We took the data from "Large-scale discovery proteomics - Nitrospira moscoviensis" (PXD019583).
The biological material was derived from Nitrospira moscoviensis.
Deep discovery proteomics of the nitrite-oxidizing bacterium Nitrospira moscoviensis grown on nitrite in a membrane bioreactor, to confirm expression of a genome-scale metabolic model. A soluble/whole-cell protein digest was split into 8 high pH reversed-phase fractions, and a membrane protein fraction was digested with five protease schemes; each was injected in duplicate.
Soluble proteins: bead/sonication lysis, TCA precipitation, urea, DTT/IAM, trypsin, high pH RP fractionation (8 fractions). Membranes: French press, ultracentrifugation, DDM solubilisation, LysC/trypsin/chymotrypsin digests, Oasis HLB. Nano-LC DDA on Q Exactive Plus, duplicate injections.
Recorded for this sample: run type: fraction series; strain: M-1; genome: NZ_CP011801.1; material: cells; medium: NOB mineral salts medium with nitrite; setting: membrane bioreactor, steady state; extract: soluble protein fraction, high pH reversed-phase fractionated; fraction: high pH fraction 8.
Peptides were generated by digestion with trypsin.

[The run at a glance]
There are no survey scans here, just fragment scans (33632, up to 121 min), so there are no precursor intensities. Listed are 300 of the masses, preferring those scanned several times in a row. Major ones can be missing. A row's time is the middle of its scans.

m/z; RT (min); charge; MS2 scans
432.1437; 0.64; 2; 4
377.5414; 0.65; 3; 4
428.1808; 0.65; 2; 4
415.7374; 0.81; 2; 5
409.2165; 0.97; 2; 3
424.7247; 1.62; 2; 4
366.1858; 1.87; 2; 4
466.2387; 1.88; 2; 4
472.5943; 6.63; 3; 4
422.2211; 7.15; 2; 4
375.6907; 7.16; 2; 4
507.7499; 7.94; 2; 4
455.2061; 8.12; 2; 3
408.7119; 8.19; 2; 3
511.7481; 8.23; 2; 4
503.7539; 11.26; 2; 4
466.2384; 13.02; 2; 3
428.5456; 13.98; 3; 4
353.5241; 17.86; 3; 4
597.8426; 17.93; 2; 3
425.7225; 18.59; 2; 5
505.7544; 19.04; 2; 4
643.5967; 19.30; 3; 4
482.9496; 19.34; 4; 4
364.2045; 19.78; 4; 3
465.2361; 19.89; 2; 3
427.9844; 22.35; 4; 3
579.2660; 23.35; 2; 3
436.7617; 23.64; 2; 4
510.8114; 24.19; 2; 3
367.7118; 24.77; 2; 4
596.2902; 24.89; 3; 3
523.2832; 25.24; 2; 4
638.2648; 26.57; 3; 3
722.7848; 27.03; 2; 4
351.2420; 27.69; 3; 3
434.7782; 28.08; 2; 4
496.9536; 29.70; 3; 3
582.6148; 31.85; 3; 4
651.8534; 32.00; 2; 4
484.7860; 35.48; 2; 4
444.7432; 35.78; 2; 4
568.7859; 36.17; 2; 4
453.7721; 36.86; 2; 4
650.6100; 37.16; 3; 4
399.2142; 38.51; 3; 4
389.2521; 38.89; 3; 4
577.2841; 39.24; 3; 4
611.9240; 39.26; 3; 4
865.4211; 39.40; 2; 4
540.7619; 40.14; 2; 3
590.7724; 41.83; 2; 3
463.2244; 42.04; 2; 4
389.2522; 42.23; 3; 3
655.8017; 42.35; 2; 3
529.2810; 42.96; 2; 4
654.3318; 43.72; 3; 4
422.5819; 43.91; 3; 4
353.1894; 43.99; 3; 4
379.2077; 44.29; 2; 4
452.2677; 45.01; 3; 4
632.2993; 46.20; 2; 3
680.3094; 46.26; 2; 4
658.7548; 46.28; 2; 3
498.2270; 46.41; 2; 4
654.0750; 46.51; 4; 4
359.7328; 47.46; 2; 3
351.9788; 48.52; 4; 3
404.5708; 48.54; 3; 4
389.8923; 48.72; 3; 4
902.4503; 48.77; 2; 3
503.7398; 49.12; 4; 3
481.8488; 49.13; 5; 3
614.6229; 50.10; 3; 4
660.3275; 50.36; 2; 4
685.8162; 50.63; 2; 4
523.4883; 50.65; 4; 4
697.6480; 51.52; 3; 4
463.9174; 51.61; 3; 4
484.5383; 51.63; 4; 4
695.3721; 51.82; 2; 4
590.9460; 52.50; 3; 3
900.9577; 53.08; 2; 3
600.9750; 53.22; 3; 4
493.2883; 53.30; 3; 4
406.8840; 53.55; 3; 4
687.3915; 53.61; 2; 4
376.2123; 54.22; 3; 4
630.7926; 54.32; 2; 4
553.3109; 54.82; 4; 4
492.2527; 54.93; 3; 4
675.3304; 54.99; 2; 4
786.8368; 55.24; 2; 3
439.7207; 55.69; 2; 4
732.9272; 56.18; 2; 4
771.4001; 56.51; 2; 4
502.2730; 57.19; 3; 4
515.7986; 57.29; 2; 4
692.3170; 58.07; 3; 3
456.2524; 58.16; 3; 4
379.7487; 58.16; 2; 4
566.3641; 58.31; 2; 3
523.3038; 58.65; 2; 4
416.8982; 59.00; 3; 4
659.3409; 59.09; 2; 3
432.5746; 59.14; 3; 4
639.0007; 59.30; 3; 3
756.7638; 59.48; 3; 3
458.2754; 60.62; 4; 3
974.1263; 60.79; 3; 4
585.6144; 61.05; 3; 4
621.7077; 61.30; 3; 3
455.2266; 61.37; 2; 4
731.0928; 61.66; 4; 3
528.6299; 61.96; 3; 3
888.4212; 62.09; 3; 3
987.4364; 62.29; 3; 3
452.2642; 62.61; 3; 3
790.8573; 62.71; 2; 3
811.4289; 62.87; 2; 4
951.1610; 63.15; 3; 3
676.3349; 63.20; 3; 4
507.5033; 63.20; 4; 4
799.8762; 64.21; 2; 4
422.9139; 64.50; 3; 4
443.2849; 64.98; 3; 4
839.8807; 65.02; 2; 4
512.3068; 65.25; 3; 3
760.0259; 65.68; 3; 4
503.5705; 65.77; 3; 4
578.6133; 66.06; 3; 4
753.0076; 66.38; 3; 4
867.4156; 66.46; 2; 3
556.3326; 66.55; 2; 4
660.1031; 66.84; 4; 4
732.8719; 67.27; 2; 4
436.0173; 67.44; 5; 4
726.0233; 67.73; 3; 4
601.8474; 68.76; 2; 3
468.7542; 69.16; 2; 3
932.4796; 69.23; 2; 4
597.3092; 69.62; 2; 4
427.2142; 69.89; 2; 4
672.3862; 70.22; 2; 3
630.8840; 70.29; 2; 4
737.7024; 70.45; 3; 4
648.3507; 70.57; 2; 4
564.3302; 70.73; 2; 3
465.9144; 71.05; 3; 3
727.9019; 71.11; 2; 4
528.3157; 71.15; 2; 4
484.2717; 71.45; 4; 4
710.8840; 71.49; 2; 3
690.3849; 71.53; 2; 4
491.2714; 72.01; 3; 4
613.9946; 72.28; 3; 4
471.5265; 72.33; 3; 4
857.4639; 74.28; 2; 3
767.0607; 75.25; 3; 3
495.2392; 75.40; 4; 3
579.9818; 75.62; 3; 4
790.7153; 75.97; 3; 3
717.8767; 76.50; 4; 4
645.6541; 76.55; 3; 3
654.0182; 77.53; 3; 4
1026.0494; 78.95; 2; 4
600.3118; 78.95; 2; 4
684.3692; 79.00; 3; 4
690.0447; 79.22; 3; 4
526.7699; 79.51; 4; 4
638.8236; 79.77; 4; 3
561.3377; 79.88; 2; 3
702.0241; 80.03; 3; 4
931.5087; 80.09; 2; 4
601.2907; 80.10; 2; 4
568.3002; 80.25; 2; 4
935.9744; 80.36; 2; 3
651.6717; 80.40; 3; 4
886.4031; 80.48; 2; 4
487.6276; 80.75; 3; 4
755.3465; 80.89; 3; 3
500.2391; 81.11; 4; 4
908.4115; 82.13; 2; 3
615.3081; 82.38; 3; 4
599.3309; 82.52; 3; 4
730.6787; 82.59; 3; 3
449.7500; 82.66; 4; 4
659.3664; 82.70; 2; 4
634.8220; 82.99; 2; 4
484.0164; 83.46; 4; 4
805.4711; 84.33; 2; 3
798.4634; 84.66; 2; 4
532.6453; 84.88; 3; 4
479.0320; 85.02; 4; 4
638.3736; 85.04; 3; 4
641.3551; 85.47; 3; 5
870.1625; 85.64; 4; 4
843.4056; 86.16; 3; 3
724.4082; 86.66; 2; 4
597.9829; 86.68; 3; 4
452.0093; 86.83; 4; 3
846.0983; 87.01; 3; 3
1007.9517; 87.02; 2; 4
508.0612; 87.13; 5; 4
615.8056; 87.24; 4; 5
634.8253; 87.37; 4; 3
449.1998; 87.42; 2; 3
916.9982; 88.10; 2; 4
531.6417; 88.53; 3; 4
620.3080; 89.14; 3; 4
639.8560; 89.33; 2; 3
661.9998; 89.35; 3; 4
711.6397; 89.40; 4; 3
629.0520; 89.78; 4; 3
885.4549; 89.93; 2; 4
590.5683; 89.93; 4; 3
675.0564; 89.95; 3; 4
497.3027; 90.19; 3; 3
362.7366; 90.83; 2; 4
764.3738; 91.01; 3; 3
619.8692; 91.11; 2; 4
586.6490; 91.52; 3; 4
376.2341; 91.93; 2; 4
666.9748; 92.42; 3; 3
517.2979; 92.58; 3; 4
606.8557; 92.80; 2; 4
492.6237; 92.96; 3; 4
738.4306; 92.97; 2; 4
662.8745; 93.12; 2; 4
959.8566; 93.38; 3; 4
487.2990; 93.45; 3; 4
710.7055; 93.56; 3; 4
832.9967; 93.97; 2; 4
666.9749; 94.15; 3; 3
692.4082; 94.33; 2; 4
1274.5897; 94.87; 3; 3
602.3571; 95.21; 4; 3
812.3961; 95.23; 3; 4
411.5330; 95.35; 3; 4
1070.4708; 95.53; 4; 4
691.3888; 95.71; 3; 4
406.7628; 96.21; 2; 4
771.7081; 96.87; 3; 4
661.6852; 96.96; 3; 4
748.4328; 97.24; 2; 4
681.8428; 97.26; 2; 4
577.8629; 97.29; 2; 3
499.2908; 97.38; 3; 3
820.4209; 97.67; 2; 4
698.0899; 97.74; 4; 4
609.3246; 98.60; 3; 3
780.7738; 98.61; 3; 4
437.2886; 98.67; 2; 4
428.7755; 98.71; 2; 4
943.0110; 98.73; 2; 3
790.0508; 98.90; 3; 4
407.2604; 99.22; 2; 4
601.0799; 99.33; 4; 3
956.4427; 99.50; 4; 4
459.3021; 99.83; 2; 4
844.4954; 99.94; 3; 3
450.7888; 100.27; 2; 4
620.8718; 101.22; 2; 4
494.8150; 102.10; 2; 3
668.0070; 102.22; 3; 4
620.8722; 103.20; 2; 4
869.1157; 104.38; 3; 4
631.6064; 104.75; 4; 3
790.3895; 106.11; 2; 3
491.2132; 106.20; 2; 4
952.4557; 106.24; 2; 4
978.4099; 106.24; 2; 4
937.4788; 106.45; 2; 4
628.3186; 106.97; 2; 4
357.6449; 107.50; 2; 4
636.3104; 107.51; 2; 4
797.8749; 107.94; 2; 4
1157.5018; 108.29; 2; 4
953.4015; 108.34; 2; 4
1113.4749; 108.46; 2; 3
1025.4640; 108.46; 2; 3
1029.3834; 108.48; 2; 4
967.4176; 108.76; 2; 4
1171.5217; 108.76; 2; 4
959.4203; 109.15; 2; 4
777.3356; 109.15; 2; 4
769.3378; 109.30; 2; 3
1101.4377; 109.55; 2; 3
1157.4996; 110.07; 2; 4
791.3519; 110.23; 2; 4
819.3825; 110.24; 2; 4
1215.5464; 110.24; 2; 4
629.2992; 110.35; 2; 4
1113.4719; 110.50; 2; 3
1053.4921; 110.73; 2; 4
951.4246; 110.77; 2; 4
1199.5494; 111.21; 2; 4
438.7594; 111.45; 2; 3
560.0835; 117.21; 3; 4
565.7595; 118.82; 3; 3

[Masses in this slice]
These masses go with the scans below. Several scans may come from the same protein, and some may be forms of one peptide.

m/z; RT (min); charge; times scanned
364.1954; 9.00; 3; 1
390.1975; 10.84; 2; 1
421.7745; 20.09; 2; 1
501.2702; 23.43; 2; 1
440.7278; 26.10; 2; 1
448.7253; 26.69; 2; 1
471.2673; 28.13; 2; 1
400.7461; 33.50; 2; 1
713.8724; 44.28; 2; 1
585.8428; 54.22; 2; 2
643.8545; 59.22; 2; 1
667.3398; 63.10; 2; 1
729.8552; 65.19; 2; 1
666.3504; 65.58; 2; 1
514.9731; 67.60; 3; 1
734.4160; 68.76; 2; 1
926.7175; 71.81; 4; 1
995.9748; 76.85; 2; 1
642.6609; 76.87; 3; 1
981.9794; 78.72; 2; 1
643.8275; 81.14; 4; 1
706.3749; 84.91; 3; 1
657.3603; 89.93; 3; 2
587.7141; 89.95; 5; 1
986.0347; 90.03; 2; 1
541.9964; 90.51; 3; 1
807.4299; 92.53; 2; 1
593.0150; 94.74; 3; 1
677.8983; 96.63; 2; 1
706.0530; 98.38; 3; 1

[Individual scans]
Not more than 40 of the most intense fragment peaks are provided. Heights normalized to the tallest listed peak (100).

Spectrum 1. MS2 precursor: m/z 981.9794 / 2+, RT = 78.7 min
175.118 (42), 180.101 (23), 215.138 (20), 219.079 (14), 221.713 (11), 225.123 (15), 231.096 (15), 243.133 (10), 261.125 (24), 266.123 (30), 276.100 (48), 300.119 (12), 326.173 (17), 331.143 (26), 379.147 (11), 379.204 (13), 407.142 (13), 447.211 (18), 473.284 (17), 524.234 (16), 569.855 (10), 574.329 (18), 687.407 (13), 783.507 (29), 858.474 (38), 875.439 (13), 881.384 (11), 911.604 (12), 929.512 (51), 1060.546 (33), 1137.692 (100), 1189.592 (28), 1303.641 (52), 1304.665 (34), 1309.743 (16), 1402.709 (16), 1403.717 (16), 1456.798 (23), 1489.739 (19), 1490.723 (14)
Peak identities:
ion	m/z
y1	175.118
a2	215.138
b2-18	225.123
internal TE	231.096
b2	243.133
b3-18	326.173
y4	473.284
y5	574.329
y6	687.407
y8	858.474
y9	929.512
y10	1060.546
y11	1189.592
y12	1303.641
y13	1402.709
y13 iso1	1403.717
y14	1489.739
ID: ELTESVNEMAGNLTAQVR selected as M+1
Match confidence: probable, 90%
Next best: none close

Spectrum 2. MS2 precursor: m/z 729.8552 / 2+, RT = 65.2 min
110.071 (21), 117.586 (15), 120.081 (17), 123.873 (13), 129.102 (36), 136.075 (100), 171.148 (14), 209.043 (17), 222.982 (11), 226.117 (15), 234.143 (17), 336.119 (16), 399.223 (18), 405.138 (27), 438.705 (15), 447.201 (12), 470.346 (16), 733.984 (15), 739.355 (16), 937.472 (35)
Peak identities:
ion	m/z
y1-18	129.102
Y immonium	136.075
y2	234.143
b3	336.119
b4-18	405.138
y6	739.355
ID: DGYSVVVYDNLSK
Match confidence: probable, 90%
Next best: none close

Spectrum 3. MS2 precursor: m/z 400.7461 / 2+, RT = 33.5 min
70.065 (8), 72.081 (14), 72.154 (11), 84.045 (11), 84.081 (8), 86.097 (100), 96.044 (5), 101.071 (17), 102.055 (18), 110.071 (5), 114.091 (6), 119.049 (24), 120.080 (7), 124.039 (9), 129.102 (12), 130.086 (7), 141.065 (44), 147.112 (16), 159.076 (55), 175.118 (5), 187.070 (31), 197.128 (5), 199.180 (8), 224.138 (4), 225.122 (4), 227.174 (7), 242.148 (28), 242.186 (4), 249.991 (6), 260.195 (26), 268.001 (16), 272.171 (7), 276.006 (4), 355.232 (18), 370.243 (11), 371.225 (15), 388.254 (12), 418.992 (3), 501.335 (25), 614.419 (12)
Peak identities:
ion	m/z
E-18 immonium	84.045
K-17 immonium	84.081
L/I immonium	86.097
Q immonium	101.071
E immonium	102.055
y1-18	129.102
y1-17	130.086
y1	147.112
a2	159.076
b2	187.070
internal IL-28	199.180
internal IL	227.174
internal LQ	242.148
y2-18	242.186
y2	260.195
internal ILQ	355.232
y3-18	370.243
y3-17	371.225
y3	388.254
y4	501.335
y5	614.419
ID: GEILQLK
Match confidence: confident, 99%
Next best: none close

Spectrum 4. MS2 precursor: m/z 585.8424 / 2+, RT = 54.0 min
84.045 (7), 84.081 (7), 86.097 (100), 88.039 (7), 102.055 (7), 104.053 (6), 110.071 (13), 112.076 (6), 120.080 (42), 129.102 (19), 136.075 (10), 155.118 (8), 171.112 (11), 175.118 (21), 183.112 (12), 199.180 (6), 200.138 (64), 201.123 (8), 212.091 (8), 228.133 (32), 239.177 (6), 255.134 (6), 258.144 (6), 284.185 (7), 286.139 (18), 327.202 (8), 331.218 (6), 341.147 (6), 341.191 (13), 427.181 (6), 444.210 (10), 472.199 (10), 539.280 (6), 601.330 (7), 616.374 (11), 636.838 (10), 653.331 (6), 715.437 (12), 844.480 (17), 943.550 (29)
Peak identities:
ion	m/z
E-18 immonium	84.045
L/I immonium	86.097
E immonium	102.055
internal VA	171.112
y1	175.118
internal VT-18	183.112
a2	200.138
internal VT	201.123
b2	228.133
b3	327.202
y6	616.374
y7	715.437
y8	844.480
y9	943.550
ID: NIVEVTVAVAR
Match confidence: confident, 99%
Next best: none close

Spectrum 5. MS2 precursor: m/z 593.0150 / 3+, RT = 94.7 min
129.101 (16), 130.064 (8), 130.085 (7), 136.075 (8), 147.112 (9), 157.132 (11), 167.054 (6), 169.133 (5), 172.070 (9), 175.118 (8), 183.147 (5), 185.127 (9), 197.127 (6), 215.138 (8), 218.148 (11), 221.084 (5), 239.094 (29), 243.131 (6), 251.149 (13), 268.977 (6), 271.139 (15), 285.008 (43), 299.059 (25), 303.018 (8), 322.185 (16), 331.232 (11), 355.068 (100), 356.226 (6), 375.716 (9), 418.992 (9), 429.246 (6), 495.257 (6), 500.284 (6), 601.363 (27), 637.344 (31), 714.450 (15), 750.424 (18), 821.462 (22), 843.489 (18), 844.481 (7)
Peak identities:
ion	m/z
y1-18	129.101
y1-17	130.085
y1	147.112
y2	218.148
b2	251.149
internal GNV	271.139
b3	322.185
y3	331.232
b7(2+)	375.716
internal PAFL	429.246
internal PAFLA	500.284
y6	601.363
b6	637.344
y7	714.450
b7	750.424
b8	821.462
y8	843.489
ID: LHAPAFLALEIGNVLAK
Match confidence: confident, 99%
Next best: none close

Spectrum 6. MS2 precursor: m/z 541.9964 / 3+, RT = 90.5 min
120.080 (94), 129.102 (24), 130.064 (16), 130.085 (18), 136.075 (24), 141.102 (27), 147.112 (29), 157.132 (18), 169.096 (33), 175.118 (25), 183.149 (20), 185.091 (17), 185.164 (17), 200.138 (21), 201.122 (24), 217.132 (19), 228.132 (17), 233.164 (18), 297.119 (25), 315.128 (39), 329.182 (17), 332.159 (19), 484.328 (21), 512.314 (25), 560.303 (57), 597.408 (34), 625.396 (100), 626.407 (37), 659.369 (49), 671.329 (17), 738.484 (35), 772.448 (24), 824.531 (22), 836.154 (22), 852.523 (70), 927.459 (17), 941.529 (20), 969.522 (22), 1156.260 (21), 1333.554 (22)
Peak identities:
ion	m/z
y1-18	129.102
y1-17	130.085
y1	147.112
internal ENA-18	297.119
internal ENA	315.128
b4	512.314
y5	560.303
b5	625.396
y6	659.369
b6	738.484
y7	772.448
a7	824.531
b7	852.523
ID: LRELLLNLVENAVK
Match confidence: confident, 99%
Next best: none close

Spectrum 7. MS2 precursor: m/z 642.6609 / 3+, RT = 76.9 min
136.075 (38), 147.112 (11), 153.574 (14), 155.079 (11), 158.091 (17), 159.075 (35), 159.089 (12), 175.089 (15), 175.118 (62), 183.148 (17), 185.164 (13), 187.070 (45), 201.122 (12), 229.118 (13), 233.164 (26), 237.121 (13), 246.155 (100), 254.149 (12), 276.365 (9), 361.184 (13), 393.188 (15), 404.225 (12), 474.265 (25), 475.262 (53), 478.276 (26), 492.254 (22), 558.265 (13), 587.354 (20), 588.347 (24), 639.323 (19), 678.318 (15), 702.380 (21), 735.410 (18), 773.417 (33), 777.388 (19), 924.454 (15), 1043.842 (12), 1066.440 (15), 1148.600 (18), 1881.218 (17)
Peak identities:
ion	m/z
y1-17	158.091
a2	159.075
y1	175.118
b2	187.070
internal VE-28	201.122
internal VE	229.118
y2	246.155
y3	361.184
internal PSHA	393.188
y4	474.265
y9-18(2+)	492.254
y5	587.354
internal PSHAVF	639.323
b7	678.318
y6	702.380
y7	773.417
b8	777.388
b9	924.454
y10	1148.600
ID: DAVPSHAVFVEADLLDAR selected as M+1
Match confidence: confident, 99%
Next best: none close

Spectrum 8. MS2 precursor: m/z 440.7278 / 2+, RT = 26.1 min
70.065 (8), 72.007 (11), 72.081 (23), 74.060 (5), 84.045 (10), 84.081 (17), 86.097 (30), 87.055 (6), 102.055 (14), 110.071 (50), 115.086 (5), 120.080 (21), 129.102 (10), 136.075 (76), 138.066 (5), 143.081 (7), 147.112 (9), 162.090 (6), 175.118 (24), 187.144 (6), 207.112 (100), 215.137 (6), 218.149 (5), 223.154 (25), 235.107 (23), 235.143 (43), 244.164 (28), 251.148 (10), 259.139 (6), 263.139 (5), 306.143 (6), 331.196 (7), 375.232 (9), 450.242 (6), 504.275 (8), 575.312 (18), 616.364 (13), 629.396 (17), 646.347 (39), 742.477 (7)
Peak identities:
ion	m/z
V immonium	72.081
T immonium	74.060
E-18 immonium	84.045
E immonium	102.055
F immonium	120.080
y1	175.118
a2	207.112
b2	235.107
y2-17	259.139
b3	306.143
y3	375.232
y4	504.275
y5	575.312
y6	646.347
ID: SFAAEVTR
Match confidence: confident, 99%
Next best: none close

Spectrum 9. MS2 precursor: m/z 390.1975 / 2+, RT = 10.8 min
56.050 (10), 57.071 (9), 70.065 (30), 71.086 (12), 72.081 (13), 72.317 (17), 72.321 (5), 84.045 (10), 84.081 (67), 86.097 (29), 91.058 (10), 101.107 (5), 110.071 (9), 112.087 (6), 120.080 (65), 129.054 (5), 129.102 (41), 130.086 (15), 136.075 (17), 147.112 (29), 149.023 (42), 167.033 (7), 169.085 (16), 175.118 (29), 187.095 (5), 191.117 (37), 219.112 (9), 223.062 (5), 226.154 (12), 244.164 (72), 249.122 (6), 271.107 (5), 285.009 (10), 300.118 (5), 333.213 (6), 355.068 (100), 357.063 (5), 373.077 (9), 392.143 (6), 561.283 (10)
Peak identities:
ion	m/z
P immonium	70.065
K-17 immonium	84.081
K immonium	101.107
F immonium	120.080
y1-18	129.102
y1-17	130.086
y1	147.112
a2	191.117
b2	219.112
y2-18	226.154
y2	244.164
y5	561.283
ID: AFTTDPK
Match confidence: probable, 90%
Next best: none close

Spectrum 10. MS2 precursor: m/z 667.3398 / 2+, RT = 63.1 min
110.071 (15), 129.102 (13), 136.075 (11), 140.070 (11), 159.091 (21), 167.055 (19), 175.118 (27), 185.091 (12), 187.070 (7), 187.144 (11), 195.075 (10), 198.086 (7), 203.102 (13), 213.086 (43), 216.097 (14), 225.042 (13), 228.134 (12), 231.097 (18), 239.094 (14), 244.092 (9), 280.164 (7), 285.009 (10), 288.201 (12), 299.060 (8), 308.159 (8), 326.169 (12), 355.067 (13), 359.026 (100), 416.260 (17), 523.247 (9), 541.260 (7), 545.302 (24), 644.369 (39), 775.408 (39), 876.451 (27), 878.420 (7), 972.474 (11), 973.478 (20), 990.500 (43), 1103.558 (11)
Peak identities:
ion	m/z
y1	175.118
internal NT-18	198.086
a2	203.102
b2-18	213.086
internal NT	216.097
internal IN	228.134
b2	231.097
y2	288.201
b3-18	326.169
y3	416.260
b5-18	541.260
y4	545.302
y5	644.369
y6	775.408
y7	876.451
y8-17	973.478
y8	990.500
ID: ETINTMVEQLR
Match confidence: confident, 99%
Next best: none close

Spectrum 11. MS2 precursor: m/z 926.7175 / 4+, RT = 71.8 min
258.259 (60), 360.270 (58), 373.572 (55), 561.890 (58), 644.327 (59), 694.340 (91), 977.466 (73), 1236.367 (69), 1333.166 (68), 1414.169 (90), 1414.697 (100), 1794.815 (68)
Peak identities:
ion	m/z
y6	694.340
y9	977.466
y24(2+)	1333.166
y25(2+)	1414.697
ID: LVFSSTAAVYGEPAKQPIEERDPLQPAN(deam)PYGETK
Match confidence: possible, 55%
Next best: none close

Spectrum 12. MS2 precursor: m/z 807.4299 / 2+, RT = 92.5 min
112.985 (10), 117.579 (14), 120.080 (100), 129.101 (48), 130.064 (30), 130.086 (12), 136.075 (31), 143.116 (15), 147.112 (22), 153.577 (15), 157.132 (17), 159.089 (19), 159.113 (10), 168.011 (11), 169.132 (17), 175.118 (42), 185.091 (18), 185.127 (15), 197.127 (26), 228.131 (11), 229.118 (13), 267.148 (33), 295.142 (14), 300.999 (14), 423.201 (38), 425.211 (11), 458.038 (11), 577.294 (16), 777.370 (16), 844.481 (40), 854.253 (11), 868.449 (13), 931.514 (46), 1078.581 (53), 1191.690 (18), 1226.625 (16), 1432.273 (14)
Peak identities:
ion	m/z
F immonium	120.080
y1	175.118
internal SP	185.091
a2	267.148
b2	295.142
b3	423.201
y8	844.481
y9	931.514
y10	1078.581
ID: FFQIFSPSGTITIR
Match confidence: probable, 90%
Next best: none close

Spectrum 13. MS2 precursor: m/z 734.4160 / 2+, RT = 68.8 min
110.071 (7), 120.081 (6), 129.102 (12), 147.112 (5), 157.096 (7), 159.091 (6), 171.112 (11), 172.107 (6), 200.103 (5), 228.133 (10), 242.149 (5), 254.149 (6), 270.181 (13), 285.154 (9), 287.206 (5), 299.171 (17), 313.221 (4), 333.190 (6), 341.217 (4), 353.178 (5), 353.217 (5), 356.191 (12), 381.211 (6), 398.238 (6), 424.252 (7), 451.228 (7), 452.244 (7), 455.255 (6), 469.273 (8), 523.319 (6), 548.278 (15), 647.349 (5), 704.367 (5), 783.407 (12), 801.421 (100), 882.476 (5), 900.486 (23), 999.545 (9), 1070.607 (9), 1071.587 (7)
Peak identities:
ion	m/z
y1-18	129.102
y1	147.112
internal GV	157.096
W immonium	159.091
b2	171.112
internal QA-28	172.107
internal QA	200.103
internal VQ	228.133
internal VPG	254.149
b3	270.181
internal GVQ	285.154
internal VQA	299.171
y2	333.190
internal VVPG	353.217
internal GVQA	356.191
b4-17	381.211
b4	398.238
b5-17	452.244
b5	469.273
y5	548.278
y6	647.349
y7	704.367
y8-18	783.407
y8	801.421
y9-18	882.476
y9	900.486
y10	999.545
y11	1070.607
ID: LGVQAVVPGVGGTWK
Match confidence: confident, 99%
Next best: none close

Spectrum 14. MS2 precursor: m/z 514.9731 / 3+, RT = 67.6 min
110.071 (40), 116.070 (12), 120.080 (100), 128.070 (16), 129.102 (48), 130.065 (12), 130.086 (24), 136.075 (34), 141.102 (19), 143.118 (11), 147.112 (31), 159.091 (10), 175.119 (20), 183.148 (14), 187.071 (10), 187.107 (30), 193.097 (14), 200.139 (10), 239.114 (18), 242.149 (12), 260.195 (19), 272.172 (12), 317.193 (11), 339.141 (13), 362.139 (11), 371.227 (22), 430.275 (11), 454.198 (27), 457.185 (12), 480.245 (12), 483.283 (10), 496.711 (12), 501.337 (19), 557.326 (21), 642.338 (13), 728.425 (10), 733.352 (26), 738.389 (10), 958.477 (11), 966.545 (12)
Compared with scan 3, this peptide measures about 742.42 Da heavier. Recurring here: scan 3's y1, y2 and y4.
Peak identities:
ion	m/z
y1-18	129.102
y1-17	130.086
y1	147.112
y2	260.195
y3-17	371.227
y4	501.337
b5	557.326
ID: KITVDVSGEILQLK
Match confidence: probable, 90%
Next best: none close

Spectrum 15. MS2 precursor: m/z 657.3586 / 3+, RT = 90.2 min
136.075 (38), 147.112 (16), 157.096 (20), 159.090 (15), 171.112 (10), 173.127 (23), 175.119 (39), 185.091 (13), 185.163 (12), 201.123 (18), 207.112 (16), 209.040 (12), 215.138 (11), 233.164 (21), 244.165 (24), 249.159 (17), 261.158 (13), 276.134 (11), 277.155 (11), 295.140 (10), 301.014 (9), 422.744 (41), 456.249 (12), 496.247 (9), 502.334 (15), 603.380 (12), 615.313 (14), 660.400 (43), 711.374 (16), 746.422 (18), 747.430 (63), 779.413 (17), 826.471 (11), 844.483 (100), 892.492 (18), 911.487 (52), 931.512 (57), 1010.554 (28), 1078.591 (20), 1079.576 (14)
Relative to scan 12, the neutral mass is about 356.21 Da heavier. Shared peaks include scan 12's y1, y8, y9 and y10. Shifted by that mass: that scan's b3 to 779.413 (b6 here).
Peak identities:
ion	m/z
internal SP-28	157.096
y1	175.119
internal SP	185.091
a2	201.123
internal TI	215.138
internal IF-28	233.164
internal IF	261.158
internal FQ	276.134
internal FF	295.140
y8(2+)	422.744
y4	502.334
y5	603.380
y6	660.400
y7	747.430
b6	779.413
y8-18	826.471
y8	844.483
b7	892.492
y9	931.512
y10	1078.591
ID: IDKFFQIFSPSGTITIR
Match confidence: confident, 99%
Next best: none close

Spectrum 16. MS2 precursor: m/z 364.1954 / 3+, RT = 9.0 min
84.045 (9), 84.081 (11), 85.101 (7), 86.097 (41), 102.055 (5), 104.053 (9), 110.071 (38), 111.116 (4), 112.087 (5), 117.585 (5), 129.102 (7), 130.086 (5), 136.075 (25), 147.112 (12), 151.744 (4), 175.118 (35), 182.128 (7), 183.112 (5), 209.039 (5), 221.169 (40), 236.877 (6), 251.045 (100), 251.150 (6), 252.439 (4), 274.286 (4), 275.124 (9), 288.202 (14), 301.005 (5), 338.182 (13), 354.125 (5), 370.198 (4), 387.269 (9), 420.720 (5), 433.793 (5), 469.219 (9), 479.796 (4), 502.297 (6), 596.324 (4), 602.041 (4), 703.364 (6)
Peak identities:
ion	m/z
L/I immonium	86.097
H immonium	110.071
R-17 immonium	112.087
y1	175.118
b2	251.150
y2	288.202
b3-18	370.198
y3	387.269
y7(2+)	420.720
y4	502.297
y6	703.364
ID: LHHSNDVLR
Match confidence: confident, 99%
Next best: none close

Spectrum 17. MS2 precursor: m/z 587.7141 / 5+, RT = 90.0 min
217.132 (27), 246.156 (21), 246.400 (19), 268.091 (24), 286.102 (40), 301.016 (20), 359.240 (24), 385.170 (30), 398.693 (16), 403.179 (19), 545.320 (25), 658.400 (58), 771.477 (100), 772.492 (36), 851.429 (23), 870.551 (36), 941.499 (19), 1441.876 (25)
Peak identities: none made
ID: no confident match
A peptide near this m/z would explain some peaks: DSTVLLWLAR [z=2] - y2 246.156, y3 359.240, b4 403.179, y4 545.320, y5 658.400, y7 870.551

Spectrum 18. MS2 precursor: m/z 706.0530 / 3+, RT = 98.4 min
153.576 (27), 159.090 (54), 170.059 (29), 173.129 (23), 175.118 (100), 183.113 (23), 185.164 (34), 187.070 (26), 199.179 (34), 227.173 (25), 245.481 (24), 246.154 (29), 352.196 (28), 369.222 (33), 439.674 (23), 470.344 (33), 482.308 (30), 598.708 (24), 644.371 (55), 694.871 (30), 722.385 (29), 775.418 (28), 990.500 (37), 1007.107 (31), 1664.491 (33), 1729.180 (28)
Peak identities:
ion	m/z
y1	175.118
b2	187.070
y5	644.371
y12-18(2+)	722.385
y6	775.418
y8	990.500
ID: GEILQLKETINTMVEQLR selected as M+1
Match confidence: probable, 90%
Next best: none close

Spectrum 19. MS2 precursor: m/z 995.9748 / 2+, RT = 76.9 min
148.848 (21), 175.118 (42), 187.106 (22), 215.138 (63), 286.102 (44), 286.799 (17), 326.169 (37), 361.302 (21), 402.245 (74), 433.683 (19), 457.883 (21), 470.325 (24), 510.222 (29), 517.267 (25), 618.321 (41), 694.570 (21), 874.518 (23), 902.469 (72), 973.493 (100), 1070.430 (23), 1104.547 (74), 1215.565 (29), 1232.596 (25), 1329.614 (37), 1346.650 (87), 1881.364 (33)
Peak identities:
ion	m/z
y1	175.118
internal SV	187.106
a2	215.138
b3-18	326.169
y3	402.245
y4	517.267
y5	618.321
y8	902.469
y9	973.493
y10	1104.547
y11-17	1215.565
y11	1232.596
y12-17	1329.614
y12	1346.650
ID: ELTDSVNQMAGNLTDQVR
Match confidence: confident, 99%
Next best: none close

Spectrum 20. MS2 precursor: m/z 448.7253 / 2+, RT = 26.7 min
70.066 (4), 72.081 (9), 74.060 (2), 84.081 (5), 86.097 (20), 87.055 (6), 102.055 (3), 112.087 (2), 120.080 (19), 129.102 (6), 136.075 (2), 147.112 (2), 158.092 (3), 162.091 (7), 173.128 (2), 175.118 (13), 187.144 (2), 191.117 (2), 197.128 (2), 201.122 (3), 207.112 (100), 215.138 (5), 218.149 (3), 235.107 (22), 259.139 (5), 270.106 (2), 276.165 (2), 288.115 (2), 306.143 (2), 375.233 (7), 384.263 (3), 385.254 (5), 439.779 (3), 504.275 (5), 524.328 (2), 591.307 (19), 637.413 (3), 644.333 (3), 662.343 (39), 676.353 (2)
Peak identities:
ion	m/z
V immonium	72.081
T immonium	74.060
E immonium	102.055
R-17 immonium	112.087
F immonium	120.080
y1-17	158.092
internal VT-28	173.128
y1	175.118
internal VT	201.122
a2	207.112
b2	235.107
y2-17	259.139
internal ASE-18	270.106
y2	276.165
internal ASE	288.115
b3	306.143
y3	375.233
y4	504.275
y5	591.307
y6-18	644.333
y6	662.343
ID: SFASEVTR
Match confidence: confident, 99%
Next best: none close

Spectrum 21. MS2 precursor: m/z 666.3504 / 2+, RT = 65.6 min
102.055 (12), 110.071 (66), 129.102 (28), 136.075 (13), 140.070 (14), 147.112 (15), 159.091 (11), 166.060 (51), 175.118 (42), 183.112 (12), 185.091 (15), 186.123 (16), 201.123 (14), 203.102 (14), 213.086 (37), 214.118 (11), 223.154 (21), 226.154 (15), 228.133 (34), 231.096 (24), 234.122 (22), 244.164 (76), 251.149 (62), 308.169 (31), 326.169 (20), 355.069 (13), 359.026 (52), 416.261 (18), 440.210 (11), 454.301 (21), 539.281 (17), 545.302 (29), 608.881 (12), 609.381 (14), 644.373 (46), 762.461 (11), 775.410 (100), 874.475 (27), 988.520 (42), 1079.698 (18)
Peak identities:
ion	m/z
a1	102.055
y1	175.118
a2	203.102
b2-18	213.086
b2	231.096
b3-18	326.169
y3	416.261
b4-18	440.210
b5-18	539.281
y4	545.302
y5	644.373
y6	775.410
y7	874.475
y8	988.520
ID: ETINVMVEQLR
Match confidence: confident, 99%
Next best: none close

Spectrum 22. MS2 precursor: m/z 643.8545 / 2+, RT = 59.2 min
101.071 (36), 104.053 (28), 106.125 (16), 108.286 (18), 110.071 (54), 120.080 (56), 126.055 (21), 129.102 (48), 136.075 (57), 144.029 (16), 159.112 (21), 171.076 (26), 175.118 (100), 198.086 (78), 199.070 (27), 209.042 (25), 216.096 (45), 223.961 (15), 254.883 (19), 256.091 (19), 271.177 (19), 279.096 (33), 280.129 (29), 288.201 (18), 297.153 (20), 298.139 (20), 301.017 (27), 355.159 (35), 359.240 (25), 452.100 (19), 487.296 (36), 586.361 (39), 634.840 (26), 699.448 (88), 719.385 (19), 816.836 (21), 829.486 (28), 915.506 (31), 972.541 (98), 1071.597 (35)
Peak identities:
ion	m/z
a1	101.071
y1	175.118
b2-18	198.086
b2-17	199.070
b2	216.096
y2-17	271.177
y2	288.201
b3-18	297.153
b3-17	298.139
b4-17	355.159
y3	359.240
y4	487.296
y5	586.361
precursor-18(2+)	634.840
y6	699.448
y9	972.541
y10	1071.597
ID: QSVGSELVQAIR
Match confidence: confident, 99%
Next best: none close

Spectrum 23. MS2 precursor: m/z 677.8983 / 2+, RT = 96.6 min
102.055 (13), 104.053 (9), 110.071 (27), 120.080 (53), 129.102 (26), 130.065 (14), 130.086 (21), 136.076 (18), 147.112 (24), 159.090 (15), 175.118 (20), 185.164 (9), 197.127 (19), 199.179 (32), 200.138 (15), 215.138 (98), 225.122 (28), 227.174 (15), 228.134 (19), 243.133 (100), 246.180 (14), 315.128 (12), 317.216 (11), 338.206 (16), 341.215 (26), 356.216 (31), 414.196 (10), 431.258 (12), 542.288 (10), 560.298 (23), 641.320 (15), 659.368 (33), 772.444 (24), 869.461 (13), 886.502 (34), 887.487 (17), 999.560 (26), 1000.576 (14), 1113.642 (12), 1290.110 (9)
Compared with scan 6, this peptide measures about 269.19 Da lighter. Shared peaks include that scan's y1, y5, y6 and y7. Shifted by that mass: scan 6's b4 to 243.133 (b2 here), b5 to 356.216 (b3 here).
Peak identities:
ion	m/z
a1	102.055
y1-18	129.102
y1-17	130.086
y1	147.112
internal LL-28	199.179
internal LN-28	200.138
a2	215.138
b2-18	225.122
internal LL	227.174
internal LN	228.134
b2	243.133
y2	246.180
internal ENA	315.128
y3	317.216
b3-18	338.206
internal LLN	341.215
b3	356.216
internal VENA	414.196
y4	431.258
y5-18	542.288
y5	560.298
y6	659.368
y7	772.444
y8-17	869.461
y8	886.502
ID: ELLLNLVENAVK
Match confidence: confident, 99%
Next best: none close

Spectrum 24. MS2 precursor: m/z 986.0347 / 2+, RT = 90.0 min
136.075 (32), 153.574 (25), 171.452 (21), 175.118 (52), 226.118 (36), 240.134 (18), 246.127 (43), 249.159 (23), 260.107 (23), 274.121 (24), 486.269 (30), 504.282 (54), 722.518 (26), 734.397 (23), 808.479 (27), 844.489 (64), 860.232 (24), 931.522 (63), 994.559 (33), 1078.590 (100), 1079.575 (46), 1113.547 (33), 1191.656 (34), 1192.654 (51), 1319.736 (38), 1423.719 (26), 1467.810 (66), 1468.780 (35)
Peak identities:
ion	m/z
y1	175.118
b4-18	486.269
b4	504.282
y8	844.489
y9	931.522
y10	1078.590
y12	1319.736
ID: IDKFFQIFSPSGTITIR selected as M+1
Match confidence: probable, 85%
Next best: none close

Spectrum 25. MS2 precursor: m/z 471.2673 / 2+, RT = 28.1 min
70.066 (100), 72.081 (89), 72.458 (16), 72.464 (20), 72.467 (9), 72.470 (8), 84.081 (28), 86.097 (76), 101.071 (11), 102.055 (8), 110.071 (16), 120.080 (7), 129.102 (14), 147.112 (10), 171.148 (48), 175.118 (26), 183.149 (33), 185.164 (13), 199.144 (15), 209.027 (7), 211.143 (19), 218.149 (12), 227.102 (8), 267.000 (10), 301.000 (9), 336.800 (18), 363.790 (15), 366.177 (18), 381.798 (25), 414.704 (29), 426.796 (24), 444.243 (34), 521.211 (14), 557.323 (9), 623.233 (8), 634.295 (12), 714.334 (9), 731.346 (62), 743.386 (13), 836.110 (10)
Peak identities:
ion	m/z
P immonium	70.066
V immonium	72.081
K-17 immonium	84.081
L/I immonium	86.097
E immonium	102.055
y1-18	129.102
y1	147.112
a2	171.148
internal LP-28	183.149
b2	199.144
internal LP	211.143
y2	218.149
internal PE	227.102
y4	444.243
y5	557.323
y7	743.386
ID: VVADLPEAK
Match confidence: confident, 99%
Next best: none close

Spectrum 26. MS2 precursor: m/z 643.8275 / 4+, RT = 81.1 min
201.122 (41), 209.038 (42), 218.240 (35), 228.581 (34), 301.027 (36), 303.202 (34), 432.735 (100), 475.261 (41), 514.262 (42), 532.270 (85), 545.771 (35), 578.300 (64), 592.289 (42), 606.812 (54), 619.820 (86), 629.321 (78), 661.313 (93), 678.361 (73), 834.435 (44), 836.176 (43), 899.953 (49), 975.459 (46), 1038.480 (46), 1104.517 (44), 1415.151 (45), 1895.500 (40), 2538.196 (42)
Peak identities:
ion	m/z
internal TV	201.122
b7(2+)	432.735
b8(2+)	514.262
y4	532.270
b9(2+)	578.300
b10-18(2+)	619.820
y5	661.313
b11(2+)	678.361
b14-17(2+)	834.435
b15(2+)	899.953
y8	975.459
y9	1104.517
ID: RPRPLEDYQTVLESNLEEIDR
Match confidence: probable, 90%
Next best: none close

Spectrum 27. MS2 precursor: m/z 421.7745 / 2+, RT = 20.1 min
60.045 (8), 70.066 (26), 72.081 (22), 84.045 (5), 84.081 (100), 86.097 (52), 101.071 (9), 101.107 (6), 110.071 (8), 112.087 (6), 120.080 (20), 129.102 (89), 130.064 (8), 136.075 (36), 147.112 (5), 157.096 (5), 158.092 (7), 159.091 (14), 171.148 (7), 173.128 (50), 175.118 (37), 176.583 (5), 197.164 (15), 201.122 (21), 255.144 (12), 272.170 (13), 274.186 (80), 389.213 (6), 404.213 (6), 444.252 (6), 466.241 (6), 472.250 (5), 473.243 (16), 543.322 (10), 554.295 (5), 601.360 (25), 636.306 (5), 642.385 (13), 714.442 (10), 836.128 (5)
Peak identities:
ion	m/z
V immonium	72.081
K-17 immonium	84.081
L/I immonium	86.097
a1	101.107
R-17 immonium	112.087
y1-17	158.092
y1	175.118
y2	274.186
y3	389.213
y5	601.360
y6	714.442
ID: KIIVDVR
Match confidence: confident, 99%
Next best: none close

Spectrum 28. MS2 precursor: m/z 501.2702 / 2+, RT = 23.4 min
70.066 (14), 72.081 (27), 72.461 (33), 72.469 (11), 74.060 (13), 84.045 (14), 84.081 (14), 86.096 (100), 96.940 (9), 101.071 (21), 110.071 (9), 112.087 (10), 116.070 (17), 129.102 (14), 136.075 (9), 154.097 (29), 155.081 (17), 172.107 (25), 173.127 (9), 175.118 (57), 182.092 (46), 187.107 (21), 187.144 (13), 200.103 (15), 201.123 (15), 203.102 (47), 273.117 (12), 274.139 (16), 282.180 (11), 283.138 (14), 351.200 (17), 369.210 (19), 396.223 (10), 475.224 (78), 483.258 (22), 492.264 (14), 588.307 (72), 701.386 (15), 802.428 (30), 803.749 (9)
Peak identities:
ion	m/z
T immonium	74.060
Q-17 immonium	84.045
L/I immonium	86.096
a1	101.071
R-17 immonium	112.087
a2	172.107
y1	175.118
b2-18	182.092
b2	200.103
y2-17	273.117
b3-18	283.138
y6(2+)	351.200
b4-18	396.223
y4	475.224
precursor-18(2+)	492.264
y5	588.307
y6	701.386
y7	802.428
ID: QATLLGQDR
Match confidence: confident, 99%
Next best: none close

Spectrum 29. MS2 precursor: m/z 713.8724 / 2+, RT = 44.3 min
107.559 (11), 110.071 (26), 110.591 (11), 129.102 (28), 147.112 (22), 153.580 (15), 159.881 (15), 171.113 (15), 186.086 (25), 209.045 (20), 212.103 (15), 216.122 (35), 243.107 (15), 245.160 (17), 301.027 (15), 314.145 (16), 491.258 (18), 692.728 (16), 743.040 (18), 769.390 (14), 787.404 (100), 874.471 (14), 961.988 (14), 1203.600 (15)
Peak identities:
ion	m/z
y1-18	129.102
y1	147.112
b2	171.113
internal GGQ	243.107
internal QAN	314.145
y4	491.258
y8-18	769.390
y8	787.404
ID: LGGQANVPGAAGTWK
Match confidence: probable, 90%
Next best: none close

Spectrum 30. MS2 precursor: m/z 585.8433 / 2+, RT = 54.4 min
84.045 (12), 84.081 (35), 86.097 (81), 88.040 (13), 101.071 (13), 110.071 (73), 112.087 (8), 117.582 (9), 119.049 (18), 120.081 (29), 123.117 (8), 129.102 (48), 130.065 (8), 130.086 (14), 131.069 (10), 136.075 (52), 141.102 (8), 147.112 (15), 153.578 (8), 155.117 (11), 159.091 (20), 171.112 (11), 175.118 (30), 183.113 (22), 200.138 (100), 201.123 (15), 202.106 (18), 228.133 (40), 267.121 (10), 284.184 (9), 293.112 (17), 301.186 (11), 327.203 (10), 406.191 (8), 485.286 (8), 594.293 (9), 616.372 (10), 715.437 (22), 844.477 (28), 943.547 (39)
The same precursor as scan 4 and at about the same time. Shared peaks include that scan's b2, b3, y1, y6, y7, y8 and y9.
Peak identities:
ion	m/z
E-18 immonium	84.045
L/I immonium	86.097
R-17 immonium	112.087
y1	175.118
a2	200.138
b2	228.133
b3	327.203
y6	616.372
y7	715.437
y8	844.477
y9	943.547
ID: NIVEVTVAVAR
Match confidence: confident, 99%
Next best: none close

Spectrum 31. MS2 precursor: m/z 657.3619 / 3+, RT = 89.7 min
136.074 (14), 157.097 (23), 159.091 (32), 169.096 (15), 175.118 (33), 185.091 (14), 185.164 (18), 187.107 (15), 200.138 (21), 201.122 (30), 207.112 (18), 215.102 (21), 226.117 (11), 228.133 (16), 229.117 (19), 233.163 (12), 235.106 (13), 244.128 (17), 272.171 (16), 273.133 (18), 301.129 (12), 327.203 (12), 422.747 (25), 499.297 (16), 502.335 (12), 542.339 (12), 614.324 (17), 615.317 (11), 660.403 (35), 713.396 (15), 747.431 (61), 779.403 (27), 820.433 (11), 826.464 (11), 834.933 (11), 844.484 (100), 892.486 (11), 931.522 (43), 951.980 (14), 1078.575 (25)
The same precursor as scan 15 and at about the same time. The peaks in common include that scan's y1, y4, y6, y7, y8, y8(2+), y9 and y10.
Peak identities:
ion	m/z
internal SP-28	157.097
y1	175.118
internal SP	185.091
a2	201.122
internal FS-28	207.112
b2	229.117
internal FS	235.106
b4-17(2+)	244.128
y8(2+)	422.747
y4	502.335
y6	660.403
y7	747.431
b6	779.403
y8-18	826.464
y8	844.484
b7	892.486
y9	931.522
y10	1078.575
ID: IDKFFQIFSPSGTITIR
Match confidence: confident, 99%
Next best: none close

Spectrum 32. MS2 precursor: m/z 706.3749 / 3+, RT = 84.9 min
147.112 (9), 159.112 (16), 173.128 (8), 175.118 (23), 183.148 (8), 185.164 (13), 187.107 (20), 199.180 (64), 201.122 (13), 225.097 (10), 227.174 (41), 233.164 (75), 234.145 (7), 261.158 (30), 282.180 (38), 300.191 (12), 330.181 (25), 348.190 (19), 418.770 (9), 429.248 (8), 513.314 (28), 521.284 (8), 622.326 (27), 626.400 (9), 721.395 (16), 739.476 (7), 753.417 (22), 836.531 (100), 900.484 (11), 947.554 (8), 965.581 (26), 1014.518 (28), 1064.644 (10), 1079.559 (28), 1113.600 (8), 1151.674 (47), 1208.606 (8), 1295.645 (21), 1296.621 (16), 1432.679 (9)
Peak identities:
ion	m/z
y1	175.118
a2	199.180
b2	227.174
internal FVT-18	330.181
internal FVT	348.190
y4	521.284
y5	622.326
y6	721.395
y9	1079.559
y10	1208.606
y11	1295.645
y12	1432.679
ID: IIILTMHSEPNFVTQAFR
Match confidence: confident, 99%
Next best: none close

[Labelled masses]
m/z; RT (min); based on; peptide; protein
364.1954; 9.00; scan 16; LHHSNDVLR; histidine kinase (A0A0K2GE31)
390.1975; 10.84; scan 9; AFTTDPK; histidine kinase (A0A0K2GE31)
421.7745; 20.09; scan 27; KIIVDVR; histidine kinase (A0A0K2GE31)
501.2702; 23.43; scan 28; QATLLGQDR; cztS
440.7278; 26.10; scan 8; SFAAEVTR; histidine kinase (A0A0K2GE31)
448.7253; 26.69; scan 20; SFASEVTR; histidine kinase (A0A0K2GE31)
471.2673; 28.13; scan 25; VVADLPEAK; histidine kinase (A0A0K2GE31)
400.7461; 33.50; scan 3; GEILQLK; histidine kinase (A0A0K2GE31)
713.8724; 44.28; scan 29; LGGQANVPGAAGTWK; histidine kinase (A0A0K2GE31)
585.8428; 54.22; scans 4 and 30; NIVEVTVAVAR; histidine kinase (A0A0K2GE31)
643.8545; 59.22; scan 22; QSVGSELVQAIR; Response regulator, LuxR family (A0A0K2GDC7)
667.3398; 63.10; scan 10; ETINTMVEQLR; histidine kinase (A0A0K2GE31)
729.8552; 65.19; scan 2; DGYSVVVYDNLSK; galE
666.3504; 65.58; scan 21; ETINVMVEQLR; histidine kinase (A0A0K2GE31)
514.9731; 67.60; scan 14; KITVDVSGEILQLK; histidine kinase (A0A0K2GE31)
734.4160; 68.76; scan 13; LGVQAVVPGVGGTWK; histidine kinase (A0A0K2GE31)
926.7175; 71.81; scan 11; LVFSSTAAVYGEPAKQPIEERDPLQPAN(deam)PYGETK (uncertain); galE, if the peptide is right
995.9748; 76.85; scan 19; ELTDSVNQMAGNLTDQVR; histidine kinase (A0A0K2GE31)
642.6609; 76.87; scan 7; DAVPSHAVFVEADLLDAR selected as M+1; galE
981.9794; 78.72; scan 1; ELTESVNEMAGNLTAQVR selected as M+1; -
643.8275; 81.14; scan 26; RPRPLEDYQTVLESNLEEIDR; cztS
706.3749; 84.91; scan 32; IIILTMHSEPNFVTQAFR; Response regulator, LuxR family (A0A0K2GDC7)
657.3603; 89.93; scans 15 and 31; IDKFFQIFSPSGTITIR; cztS
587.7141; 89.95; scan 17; unassigned; -
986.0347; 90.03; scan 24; IDKFFQIFSPSGTITIR selected as M+1; cztS
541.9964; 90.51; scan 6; LRELLLNLVENAVK; cztS
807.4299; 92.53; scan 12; FFQIFSPSGTITIR; cztS
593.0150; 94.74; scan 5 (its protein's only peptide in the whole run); LHAPAFLALEIGNVLAK; vapC (rests on one peptide)
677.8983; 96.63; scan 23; ELLLNLVENAVK; cztS
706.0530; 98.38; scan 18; GEILQLKETINTMVEQLR selected as M+1; histidine kinase (A0A0K2GE31)

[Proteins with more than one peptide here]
- Scans 2 and 7: 2 peptides of UDP-glucose 4-epimerase (galE, A0A0K2GF41). These scans cover residues 23-35 and 39-56 of its 328 residues. Scan 11 may belong here too.
- Scans 3, 4, 8, 9, 10, 13, 14, 16, 18, 19, 20, 21, 25, 27, 29 and 30: 15 peptides of histidine kinase (NITMOv2_2703, A0A0K2GE31). These scans cover residues 247-253, 265-272, 316-326, 339-356, 467-481, 608-632, 700-706, 758-775, 817-824, 1111-1125, 1537-1543, 1954-1962 and 1969-1977 of its 2099 residues.
- Scans 6, 12, 15, 23, 24, 26, 28 and 31: 6 peptides of histidine kinase (cztS, A0A0K2G7R8). These scans cover residues 77-93, 270-290, 328-336 and 357-370 of its 467 residues.
- Scans 22 and 32: 2 peptides of Response regulator, LuxR family (NITMOv2_2538, A0A0K2GDC7). These scans cover residues 79-96 and 106-117 of its 217 residues.